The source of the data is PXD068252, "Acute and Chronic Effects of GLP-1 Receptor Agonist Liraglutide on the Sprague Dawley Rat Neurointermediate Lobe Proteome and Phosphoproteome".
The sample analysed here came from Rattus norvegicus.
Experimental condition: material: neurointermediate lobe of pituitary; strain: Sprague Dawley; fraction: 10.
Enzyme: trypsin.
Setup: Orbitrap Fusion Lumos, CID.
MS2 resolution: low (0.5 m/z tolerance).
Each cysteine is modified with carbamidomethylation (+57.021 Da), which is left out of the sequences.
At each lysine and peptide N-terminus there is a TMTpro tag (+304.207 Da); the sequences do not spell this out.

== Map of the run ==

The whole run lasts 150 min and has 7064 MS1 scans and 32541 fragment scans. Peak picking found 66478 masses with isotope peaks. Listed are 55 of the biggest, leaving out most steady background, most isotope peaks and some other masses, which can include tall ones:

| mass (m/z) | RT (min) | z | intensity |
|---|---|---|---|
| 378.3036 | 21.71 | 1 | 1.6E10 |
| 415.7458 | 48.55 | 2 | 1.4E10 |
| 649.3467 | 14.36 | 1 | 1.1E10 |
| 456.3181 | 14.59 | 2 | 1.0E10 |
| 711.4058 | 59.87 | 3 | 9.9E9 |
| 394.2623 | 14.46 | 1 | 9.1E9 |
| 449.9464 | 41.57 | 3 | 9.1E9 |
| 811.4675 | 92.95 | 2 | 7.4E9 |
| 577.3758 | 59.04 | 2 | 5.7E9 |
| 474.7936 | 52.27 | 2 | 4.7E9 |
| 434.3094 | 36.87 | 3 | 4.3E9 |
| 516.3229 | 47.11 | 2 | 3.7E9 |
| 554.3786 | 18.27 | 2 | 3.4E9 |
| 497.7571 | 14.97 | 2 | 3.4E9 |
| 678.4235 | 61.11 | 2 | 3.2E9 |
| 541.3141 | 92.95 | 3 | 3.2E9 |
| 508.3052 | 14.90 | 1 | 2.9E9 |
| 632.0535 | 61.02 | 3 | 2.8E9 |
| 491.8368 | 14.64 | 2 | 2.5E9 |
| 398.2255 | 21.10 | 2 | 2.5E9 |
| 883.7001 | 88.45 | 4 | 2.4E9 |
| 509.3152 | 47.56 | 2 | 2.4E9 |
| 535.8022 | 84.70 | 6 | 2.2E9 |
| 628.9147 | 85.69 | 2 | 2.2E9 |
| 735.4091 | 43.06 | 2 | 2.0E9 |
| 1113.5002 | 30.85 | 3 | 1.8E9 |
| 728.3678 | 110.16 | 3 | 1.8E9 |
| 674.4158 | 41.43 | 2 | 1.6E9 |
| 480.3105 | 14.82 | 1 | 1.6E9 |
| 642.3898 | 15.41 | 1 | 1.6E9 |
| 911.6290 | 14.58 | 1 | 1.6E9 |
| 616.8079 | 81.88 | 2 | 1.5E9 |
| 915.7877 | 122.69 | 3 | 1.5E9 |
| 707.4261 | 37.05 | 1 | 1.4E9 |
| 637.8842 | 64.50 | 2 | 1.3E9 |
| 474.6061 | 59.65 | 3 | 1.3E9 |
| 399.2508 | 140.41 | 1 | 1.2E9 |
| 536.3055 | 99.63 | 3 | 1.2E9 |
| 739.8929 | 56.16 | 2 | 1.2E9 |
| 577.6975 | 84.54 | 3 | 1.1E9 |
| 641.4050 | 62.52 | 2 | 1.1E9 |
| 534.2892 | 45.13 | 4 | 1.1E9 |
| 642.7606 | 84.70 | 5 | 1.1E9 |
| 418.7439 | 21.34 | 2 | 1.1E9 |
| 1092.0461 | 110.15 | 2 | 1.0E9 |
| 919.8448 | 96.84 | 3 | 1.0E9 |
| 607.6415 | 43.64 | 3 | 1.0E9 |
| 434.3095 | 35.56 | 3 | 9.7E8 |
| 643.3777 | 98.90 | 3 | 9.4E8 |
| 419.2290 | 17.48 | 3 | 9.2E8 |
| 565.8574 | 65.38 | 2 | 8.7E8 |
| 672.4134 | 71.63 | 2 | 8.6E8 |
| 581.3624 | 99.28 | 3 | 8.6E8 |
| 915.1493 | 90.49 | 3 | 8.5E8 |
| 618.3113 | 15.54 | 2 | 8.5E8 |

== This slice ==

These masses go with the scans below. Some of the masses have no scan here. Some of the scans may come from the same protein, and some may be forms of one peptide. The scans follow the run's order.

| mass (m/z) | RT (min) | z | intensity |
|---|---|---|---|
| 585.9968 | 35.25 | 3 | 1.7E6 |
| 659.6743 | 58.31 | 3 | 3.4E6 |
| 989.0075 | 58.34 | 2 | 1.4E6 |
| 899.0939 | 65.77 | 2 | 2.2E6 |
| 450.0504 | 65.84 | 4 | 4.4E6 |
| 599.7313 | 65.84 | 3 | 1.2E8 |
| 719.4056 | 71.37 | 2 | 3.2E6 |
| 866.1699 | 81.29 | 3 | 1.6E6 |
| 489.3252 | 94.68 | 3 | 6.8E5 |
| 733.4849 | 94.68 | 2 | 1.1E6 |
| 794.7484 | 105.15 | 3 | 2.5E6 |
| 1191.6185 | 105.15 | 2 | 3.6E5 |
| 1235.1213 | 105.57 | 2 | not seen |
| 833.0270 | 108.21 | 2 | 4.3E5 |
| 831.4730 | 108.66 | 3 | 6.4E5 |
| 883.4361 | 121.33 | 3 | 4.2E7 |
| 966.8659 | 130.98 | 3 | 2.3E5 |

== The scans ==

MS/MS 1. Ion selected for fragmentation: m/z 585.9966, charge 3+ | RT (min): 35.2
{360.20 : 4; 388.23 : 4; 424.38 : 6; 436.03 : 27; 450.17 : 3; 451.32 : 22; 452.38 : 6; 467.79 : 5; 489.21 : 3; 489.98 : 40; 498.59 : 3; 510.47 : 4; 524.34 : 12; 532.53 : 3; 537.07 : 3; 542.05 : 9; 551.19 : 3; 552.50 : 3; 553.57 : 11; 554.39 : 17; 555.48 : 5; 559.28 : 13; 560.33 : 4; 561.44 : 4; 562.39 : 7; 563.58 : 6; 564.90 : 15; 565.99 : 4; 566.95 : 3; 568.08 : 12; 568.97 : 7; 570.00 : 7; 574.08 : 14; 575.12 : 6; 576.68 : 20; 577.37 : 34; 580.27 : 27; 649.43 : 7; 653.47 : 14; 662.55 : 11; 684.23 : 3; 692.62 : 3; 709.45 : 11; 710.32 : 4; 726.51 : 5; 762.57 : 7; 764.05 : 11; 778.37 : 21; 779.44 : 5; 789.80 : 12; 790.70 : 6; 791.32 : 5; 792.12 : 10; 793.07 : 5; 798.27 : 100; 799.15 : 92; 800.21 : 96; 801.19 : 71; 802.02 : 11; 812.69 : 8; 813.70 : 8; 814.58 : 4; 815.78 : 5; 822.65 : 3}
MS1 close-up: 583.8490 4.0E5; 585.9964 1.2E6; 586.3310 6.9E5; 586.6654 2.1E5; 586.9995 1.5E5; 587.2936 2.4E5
Marked peaks:
451.32 → y1
653.47 → b8^2
524.34 → b6^2
709.45 → y3
452.38 → y1+i
710.32 → y3+i
Proposed sequence: REEQSLEEK (prob. 0.90); alternatively SQEELREEK (prob. 0.05)
Protein: Poly [ADP-ribose] polymerase (Parp14, F1LZ05)

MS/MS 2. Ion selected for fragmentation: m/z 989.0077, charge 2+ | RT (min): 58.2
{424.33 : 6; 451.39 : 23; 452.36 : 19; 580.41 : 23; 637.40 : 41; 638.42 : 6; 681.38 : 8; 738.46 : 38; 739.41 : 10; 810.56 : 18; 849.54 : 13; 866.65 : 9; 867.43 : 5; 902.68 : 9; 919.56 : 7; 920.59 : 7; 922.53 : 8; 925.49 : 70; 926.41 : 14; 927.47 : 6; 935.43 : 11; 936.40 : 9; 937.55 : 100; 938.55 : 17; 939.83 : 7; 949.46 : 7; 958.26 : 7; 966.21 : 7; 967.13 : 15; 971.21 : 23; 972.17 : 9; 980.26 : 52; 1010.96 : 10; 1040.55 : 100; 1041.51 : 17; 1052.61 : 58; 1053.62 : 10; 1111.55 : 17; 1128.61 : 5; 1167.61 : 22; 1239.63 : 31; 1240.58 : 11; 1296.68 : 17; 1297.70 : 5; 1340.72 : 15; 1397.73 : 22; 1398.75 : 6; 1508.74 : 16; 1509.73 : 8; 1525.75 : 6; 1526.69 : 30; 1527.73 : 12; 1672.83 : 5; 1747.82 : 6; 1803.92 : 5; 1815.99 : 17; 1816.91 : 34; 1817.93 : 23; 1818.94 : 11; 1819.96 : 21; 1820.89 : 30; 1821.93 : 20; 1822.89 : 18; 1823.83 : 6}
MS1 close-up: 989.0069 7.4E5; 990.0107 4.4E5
Marked peaks:
1040.55 → b6
937.55 → y6
925.49 → b5
1052.61 → y7
980.26 → precursor-H2O^2
637.40 → y3
738.46 → y4
1239.63 → b8
1526.69 → b11
451.39 → y1
580.41 → b2 or y2
1397.73 → y10 or b10
1167.61 → y8
452.36 → b1
810.56 → b4
1111.55 → b7
1296.68 → y9
938.55 → y6+i
1041.51 → b6+i
1508.74 → b11-H2O or y11-NH3
1340.72 → b9
926.41 → b5+i
849.54 → y5-NH3
1527.73 → b11+i
1240.58 → b8+i
1053.62 → y7+i
739.41 → y4+i
866.65 → y5
681.38 → b3
920.59 → y6-NH3
919.56 → y6-H2O
1525.75 → y11
638.42 → y3+i
424.33 → a1
1297.70 → y9+i
Proposed sequence: FQTEDDAQTGEK (prob. 0.99)
Protein: Scribble planar cell polarity protein (Scrib, A0ABK0LKA1)

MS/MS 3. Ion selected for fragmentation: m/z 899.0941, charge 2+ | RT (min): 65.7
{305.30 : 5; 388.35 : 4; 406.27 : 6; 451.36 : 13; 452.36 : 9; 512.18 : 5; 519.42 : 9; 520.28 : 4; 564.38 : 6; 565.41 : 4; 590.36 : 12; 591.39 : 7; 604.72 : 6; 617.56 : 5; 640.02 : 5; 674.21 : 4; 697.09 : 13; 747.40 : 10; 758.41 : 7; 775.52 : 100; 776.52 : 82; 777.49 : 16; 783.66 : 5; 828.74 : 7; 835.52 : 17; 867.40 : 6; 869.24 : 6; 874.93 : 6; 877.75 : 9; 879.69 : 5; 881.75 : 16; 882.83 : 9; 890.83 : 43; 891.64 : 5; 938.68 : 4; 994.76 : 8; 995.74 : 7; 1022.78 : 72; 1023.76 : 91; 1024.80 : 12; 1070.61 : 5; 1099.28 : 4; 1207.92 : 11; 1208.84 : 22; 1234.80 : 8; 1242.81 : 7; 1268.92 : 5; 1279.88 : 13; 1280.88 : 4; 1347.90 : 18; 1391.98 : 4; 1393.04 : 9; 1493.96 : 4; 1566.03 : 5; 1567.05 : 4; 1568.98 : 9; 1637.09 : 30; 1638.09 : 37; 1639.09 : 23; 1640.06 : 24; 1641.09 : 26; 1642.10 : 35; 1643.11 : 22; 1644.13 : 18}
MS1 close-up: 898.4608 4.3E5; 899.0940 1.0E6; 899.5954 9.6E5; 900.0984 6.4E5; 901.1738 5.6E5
Marked peaks:
775.52 → y4
1022.78 → b4
451.36 → y1
590.36 → b3
1207.92 → y5
519.42 → b2
994.76 → a4
758.41 → y4-NH3
564.38 → y2
406.27 → b1
604.72 → y5^2
640.02 → y6^2
617.56 → b6^2
388.35 → y4^2
1391.98 → y7
Proposed sequence: TLAKPNLK (prob. 0.98)
Protein: Trifunctional enzyme subunit beta, mitochondrial (Hadhb, Q60587)

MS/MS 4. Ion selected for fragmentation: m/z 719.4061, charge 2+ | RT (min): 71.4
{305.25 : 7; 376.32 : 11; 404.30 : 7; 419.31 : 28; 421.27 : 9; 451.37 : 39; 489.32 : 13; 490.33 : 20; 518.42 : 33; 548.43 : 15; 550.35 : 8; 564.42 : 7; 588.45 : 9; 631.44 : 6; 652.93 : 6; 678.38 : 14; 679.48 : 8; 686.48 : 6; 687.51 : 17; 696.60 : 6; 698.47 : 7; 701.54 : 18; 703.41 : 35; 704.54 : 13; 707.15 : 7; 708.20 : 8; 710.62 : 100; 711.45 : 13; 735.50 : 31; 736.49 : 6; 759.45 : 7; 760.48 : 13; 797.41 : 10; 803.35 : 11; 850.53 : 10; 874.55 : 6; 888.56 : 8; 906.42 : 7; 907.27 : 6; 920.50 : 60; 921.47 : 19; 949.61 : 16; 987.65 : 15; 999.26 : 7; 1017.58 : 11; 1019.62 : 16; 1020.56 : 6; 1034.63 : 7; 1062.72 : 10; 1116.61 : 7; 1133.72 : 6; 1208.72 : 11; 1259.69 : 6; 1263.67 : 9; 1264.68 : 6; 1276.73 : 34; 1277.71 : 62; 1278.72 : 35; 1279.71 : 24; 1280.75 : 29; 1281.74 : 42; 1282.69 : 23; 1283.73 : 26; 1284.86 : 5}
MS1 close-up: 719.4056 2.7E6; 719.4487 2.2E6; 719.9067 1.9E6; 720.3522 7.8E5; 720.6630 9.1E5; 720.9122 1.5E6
Marked peaks:
710.62 → precursor-H2O^2
920.50 → y8
518.42 → b2
419.31 → b1
490.33 → a2
921.47 → y8+i
1019.62 → y9
1017.58 → b7
421.27 → y3
1263.67 → b9
550.35 → y4
888.56 → b6
1116.61 → b8
305.25 → y2-NH3
404.30 → y3-NH3
1264.68 → b9+i
1020.56 → y9+i
686.48 → a4
696.60 → b4-H2O
Proposed sequence: NVPVSSEVFR (prob. 0.98)
Protein: Poly [ADP-ribose] polymerase (Parp14, F1LZ05)

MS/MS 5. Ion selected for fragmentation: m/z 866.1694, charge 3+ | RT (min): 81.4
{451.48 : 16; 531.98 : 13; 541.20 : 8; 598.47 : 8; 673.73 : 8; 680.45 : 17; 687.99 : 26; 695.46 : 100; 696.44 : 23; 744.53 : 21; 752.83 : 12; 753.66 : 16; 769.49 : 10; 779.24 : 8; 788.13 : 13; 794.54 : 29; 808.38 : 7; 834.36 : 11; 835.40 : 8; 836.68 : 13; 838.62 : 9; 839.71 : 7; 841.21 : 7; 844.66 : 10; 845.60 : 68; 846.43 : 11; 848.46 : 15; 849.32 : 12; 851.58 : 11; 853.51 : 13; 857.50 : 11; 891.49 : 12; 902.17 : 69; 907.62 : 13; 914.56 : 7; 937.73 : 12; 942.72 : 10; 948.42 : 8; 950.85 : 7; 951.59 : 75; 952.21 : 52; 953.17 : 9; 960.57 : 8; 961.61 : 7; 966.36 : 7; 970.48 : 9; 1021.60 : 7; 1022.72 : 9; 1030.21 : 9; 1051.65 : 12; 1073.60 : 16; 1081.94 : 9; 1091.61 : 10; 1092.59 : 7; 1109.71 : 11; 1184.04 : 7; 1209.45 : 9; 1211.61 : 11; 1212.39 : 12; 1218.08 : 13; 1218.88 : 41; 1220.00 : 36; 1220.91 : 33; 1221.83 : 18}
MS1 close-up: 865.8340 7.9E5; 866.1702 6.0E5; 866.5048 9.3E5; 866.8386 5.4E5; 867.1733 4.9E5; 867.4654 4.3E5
Marked peaks:
695.46 → y3
951.59 → b12^2
902.17 → b11^2
845.60 → b10^2
794.54 → y4
687.99 → b7^2
696.44 → y3+i
744.53 → b8^2
680.45 → y9^2
1073.60 → b14^2
451.48 → y1
788.13 → b9^2
907.62 → y5
836.68 → b10-H2O^2
1051.65 → b4
1109.71 → y7
942.72 → b12-H2O^2
1022.72 → y6
598.47 → y2
808.38 → b2
Proposed sequence: KAQDEGHLSDIVPFK (prob. 0.99)
Protein: Trifunctional enzyme subunit beta, mitochondrial (Hadhb, Q60587)

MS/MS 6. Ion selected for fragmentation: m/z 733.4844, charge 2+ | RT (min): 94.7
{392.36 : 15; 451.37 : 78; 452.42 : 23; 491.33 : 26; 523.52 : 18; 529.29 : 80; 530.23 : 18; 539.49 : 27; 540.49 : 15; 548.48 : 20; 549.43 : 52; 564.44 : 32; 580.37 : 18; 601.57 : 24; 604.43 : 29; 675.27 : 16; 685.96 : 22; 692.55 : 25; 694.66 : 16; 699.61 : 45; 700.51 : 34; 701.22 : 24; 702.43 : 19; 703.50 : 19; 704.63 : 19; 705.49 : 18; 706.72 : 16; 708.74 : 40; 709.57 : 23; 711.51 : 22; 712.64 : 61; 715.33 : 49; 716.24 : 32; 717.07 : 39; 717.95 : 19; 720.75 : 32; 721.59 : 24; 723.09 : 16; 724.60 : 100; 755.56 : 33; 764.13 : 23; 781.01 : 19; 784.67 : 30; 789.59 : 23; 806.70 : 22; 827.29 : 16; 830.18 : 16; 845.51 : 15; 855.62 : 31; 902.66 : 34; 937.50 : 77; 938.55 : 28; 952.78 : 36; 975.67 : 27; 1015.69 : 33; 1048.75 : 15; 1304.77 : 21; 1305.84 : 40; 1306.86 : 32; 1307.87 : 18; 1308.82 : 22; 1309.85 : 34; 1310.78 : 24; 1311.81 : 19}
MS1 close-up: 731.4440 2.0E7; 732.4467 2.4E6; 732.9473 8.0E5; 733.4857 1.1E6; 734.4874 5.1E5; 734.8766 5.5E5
Marked peaks:
724.60 → precursor-H2O^2
451.37 → y1
902.66 → b6
1015.69 → b7
564.44 → y2
604.43 → b3
975.67 → y6
491.33 → b2
789.59 → b5
452.42 → y1+i
392.36 → b1
Proposed sequence: SVLQGLLK (prob. 0.95)
Protein: Retinoic acid induced 17 (Predicted) (Zmiz1, A6KMH0)

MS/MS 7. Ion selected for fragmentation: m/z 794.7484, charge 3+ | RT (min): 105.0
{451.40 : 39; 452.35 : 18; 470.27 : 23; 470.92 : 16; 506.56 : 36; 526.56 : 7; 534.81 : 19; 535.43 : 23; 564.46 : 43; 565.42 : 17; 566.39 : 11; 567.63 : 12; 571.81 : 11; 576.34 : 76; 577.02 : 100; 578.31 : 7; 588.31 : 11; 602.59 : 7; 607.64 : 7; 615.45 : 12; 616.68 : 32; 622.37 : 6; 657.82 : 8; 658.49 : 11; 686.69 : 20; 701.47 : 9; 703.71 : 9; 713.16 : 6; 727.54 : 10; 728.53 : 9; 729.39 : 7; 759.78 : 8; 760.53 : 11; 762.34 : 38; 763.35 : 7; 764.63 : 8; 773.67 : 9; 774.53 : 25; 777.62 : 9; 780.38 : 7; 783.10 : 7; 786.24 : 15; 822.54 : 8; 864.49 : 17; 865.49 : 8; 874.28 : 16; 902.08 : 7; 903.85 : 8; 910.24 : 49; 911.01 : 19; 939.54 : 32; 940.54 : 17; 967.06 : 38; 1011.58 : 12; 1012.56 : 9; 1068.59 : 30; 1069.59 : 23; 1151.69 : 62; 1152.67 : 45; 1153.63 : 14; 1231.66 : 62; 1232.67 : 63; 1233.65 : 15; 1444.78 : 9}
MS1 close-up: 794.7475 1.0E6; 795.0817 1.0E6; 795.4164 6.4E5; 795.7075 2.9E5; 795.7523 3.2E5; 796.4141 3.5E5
Marked peaks:
576.34 → y7^2
1151.69 → y7
1231.66 → b9
910.24 → b14^2
1152.67 → y7+i
564.46 → y2
451.40 → y1
616.68 → b9^2
939.54 → y5
1068.59 → b8
470.27 → y5^2
1069.59 → b8+i
686.69 → y9^2
534.81 → b8^2
940.54 → y5+i
565.42 → y2+i
864.49 → b6
1011.58 → b7
727.54 → y3
1012.56 → b7+i
865.49 → b6+i
657.82 → y8^2
Proposed sequence: FGGPSNFGYPDPDYLK (prob. 0.99)
Protein: E3 ubiquitin-protein ligase (Dtx3l, D3Z8X6)

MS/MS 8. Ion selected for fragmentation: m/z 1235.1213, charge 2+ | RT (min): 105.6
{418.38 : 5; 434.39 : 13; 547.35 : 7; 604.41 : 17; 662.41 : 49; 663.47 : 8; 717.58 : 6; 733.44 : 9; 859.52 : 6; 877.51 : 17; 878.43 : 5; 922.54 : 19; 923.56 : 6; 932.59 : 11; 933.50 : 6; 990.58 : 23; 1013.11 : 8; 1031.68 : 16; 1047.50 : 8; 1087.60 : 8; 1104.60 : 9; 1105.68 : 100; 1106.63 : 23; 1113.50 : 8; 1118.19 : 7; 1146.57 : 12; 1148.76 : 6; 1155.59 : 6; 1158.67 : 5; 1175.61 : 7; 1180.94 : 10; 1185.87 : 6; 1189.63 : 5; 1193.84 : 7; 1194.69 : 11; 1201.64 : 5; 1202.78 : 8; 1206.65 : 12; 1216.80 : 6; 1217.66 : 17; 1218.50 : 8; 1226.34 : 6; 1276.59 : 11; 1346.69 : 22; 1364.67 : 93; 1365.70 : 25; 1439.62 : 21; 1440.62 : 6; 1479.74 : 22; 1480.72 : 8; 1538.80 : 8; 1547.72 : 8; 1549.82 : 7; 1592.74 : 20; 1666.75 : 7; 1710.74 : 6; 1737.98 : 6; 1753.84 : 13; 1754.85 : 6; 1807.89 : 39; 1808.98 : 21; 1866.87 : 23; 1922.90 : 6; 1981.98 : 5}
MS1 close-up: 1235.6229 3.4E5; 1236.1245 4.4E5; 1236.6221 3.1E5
Marked peaks:
1105.68 → b7
1364.67 → y11
662.41 → b3
1807.89 → y15
1365.70 → y11+i
990.58 → b6
1106.63 → b7+i
1479.74 → y12
1346.69 → y11-H2O
1808.98 → y15+i
1592.74 → y13
922.54 → y7
1217.66 → b8-NH3 or y10-H2O
877.51 → b5
434.39 → b1
1206.65 → a8
663.47 → b3+i
1480.72 → y12+i
1087.60 → b7-H2O
1547.72 → b11
547.35 → b2
923.56 → y7+i
859.52 → b5-H2O
1710.74 → b12
1226.34 → precursor-H2O^2
1922.90 → y16
878.43 → b5+i
Proposed sequence: ELDSQLDEPSEYIQTLER (prob. 0.90)
Protein: Nuclear pore complex protein Nup98-Nup96 (Nup98, P49793)

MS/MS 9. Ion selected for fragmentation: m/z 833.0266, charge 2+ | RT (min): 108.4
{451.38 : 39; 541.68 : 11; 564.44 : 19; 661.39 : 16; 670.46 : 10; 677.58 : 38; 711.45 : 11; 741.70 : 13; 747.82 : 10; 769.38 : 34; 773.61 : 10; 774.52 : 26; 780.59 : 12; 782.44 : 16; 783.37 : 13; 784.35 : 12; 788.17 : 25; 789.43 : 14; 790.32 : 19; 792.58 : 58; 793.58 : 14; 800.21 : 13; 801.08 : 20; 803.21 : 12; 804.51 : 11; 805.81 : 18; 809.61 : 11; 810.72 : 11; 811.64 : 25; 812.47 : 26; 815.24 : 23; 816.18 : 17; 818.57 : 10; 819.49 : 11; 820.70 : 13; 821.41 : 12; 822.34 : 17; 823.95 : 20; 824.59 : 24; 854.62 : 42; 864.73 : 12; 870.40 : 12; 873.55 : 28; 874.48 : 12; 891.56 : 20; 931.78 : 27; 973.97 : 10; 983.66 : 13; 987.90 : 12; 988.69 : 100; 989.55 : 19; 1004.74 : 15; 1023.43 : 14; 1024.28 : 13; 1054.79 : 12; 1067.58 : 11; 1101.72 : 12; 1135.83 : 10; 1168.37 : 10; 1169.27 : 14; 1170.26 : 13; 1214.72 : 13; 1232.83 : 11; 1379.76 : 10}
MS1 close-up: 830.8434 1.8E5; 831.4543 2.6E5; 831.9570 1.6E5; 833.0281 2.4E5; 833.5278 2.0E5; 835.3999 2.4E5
Marked peaks:
988.69 → b6
792.58 → y4
451.38 → y1
677.58 → y3
873.55 → b5
774.52 → b4
891.56 → y5
823.95 → precursor-H2O^2
989.55 → b6+i
564.44 → y2
661.39 → b3
1004.74 → y6
793.58 → y4+i
1214.72 → b8
1101.72 → b7
874.48 → b5+i
Proposed sequence: DQLIVN[Deamidated]LLK (prob. 0.99)
Protein: L-lactate dehydrogenase A chain (Ldha, P04642)

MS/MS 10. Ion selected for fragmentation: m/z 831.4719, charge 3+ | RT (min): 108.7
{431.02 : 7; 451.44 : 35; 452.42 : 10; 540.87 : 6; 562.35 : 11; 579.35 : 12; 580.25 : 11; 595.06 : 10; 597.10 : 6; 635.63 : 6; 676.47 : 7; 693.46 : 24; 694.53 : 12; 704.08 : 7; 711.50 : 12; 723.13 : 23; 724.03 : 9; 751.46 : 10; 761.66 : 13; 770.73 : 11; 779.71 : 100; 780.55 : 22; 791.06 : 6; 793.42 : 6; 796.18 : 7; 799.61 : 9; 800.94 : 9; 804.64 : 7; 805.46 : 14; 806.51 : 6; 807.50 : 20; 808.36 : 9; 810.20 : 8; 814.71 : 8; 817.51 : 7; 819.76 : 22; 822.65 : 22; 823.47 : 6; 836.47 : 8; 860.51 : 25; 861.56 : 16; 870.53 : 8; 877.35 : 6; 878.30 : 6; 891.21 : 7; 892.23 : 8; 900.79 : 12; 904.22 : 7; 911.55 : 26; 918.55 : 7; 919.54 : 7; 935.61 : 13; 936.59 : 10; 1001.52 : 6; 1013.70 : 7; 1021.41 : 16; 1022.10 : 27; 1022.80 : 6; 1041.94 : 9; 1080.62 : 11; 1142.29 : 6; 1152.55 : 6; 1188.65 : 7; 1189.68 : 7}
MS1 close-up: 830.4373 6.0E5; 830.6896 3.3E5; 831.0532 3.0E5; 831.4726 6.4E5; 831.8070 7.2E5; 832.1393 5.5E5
Marked peaks:
779.71 → b11^2
451.44 → y1
860.51 → b5
693.46 → y3
723.13 → b10^2
822.65 → y4
861.56 → b5+i
805.46 → y4-NH3
935.61 → y5
900.79 → b13^2
579.35 → y2
694.53 → y3+i
562.35 → b2
595.06 → b8^2
452.42 → y1+i
936.59 → y5+i
836.47 → b12^2
1188.65 → b8
676.47 → y3-NH3
919.54 → a6
918.55 → y5-NH3
806.51 → y4-NH3+i
823.47 → y4+i
Proposed sequence: EQQAVSQLQQLLENQK (prob. 0.99)
Protein: Uveal autoantigen with coiled-coil domains and ankyrin repeats (Uaca, A6J551)

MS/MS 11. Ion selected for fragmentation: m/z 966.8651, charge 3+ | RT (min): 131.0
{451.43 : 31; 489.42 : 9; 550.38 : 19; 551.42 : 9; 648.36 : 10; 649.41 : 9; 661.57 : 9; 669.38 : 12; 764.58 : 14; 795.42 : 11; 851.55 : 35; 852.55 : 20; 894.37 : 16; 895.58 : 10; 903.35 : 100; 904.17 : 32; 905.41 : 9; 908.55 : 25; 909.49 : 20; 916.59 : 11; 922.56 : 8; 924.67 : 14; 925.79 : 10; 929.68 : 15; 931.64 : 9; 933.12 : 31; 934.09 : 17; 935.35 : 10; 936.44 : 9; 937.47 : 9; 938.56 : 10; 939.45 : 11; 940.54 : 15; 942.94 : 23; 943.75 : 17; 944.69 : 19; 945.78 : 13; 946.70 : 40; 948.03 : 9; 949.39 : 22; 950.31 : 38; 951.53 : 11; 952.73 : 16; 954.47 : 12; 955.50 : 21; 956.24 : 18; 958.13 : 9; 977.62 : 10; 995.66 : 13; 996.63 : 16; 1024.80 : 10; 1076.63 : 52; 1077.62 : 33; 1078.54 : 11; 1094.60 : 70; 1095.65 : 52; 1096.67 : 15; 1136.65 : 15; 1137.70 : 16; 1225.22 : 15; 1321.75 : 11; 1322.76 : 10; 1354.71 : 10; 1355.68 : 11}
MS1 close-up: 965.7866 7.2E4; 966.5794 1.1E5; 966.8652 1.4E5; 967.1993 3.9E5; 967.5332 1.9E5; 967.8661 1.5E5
Marked peaks:
903.35 → y14^2
1094.60 → b7
1095.65 → b7+i
1076.63 → b7-H2O
851.55 → y5
1077.62 → b7-H2O+i
451.43 → y1
908.55 → b5
852.55 → y5+i
550.38 → y2
952.73 → y15^2
1136.65 → y8
764.58 → y4
995.66 → b6
795.42 → b4
1321.75 → y10
939.45 → b14^2
648.36 → b3
1024.80 → b16^2
1322.76 → y10+i
551.42 → y2+i
661.57 → y10^2
Proposed sequence: EDVFLSVPCILGQN[Deamidated]GISDVVK (prob. 0.99)
Protein: L-lactate dehydrogenase A chain (Ldha, P04642)

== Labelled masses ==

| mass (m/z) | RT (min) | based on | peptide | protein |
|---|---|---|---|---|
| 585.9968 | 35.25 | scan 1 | REEQSLEEK | Parp14 |
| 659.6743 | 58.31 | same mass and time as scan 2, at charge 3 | FQTEDDAQTGEK | Scrib |
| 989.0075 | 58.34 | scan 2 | FQTEDDAQTGEK | Scrib |
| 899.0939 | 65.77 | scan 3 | TLAKPNLK | Hadhb |
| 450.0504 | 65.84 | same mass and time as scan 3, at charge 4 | TLAKPNLK | Hadhb |
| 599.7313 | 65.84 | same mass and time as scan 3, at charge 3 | TLAKPNLK | Hadhb |
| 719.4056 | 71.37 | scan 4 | NVPVSSEVFR | Parp14 |
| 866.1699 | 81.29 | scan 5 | KAQDEGHLSDIVPFK | Hadhb |
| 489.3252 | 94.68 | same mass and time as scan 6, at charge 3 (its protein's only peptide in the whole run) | SVLQGLLK | Zmiz1 (rests on one peptide) |
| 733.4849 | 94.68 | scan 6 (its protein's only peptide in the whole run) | SVLQGLLK | Zmiz1 (rests on one peptide) |
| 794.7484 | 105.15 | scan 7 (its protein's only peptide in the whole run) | FGGPSNFGYPDPDYLK | Dtx3l (rests on one peptide) |
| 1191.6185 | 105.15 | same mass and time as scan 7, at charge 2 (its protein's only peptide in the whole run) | FGGPSNFGYPDPDYLK | Dtx3l (rests on one peptide) |
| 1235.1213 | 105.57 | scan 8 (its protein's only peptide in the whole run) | ELDSQLDEPSEYIQTLER | Nup98 (rests on one peptide) |
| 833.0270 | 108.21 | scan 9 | DQLIVN[Deamidated]LLK | Ldha |
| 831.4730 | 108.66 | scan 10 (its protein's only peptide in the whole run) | EQQAVSQLQQLLENQK | Uaca (rests on one peptide) |
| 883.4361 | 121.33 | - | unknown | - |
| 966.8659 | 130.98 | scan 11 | EDVFLSVPCILGQN[Deamidated]GISDVVK | Ldha |

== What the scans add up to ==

- Scans 1 and 4: 2 peptides of Poly [ADP-ribose] polymerase (Parp14, F1LZ05). These scans cover residues 455-463 and 528-537 of its 1787 residues.
- Scans 3 and 5: 2 peptides of Trifunctional enzyme subunit beta, mitochondrial (Hadhb, Q60587). These scans cover residues 46-53 and 255-269 of its 475 residues.
- Scans 9 and 11: 2 peptides of L-lactate dehydrogenase A chain (Ldha, P04642). These scans cover residues 6-14 and 285-305 of its 332 residues.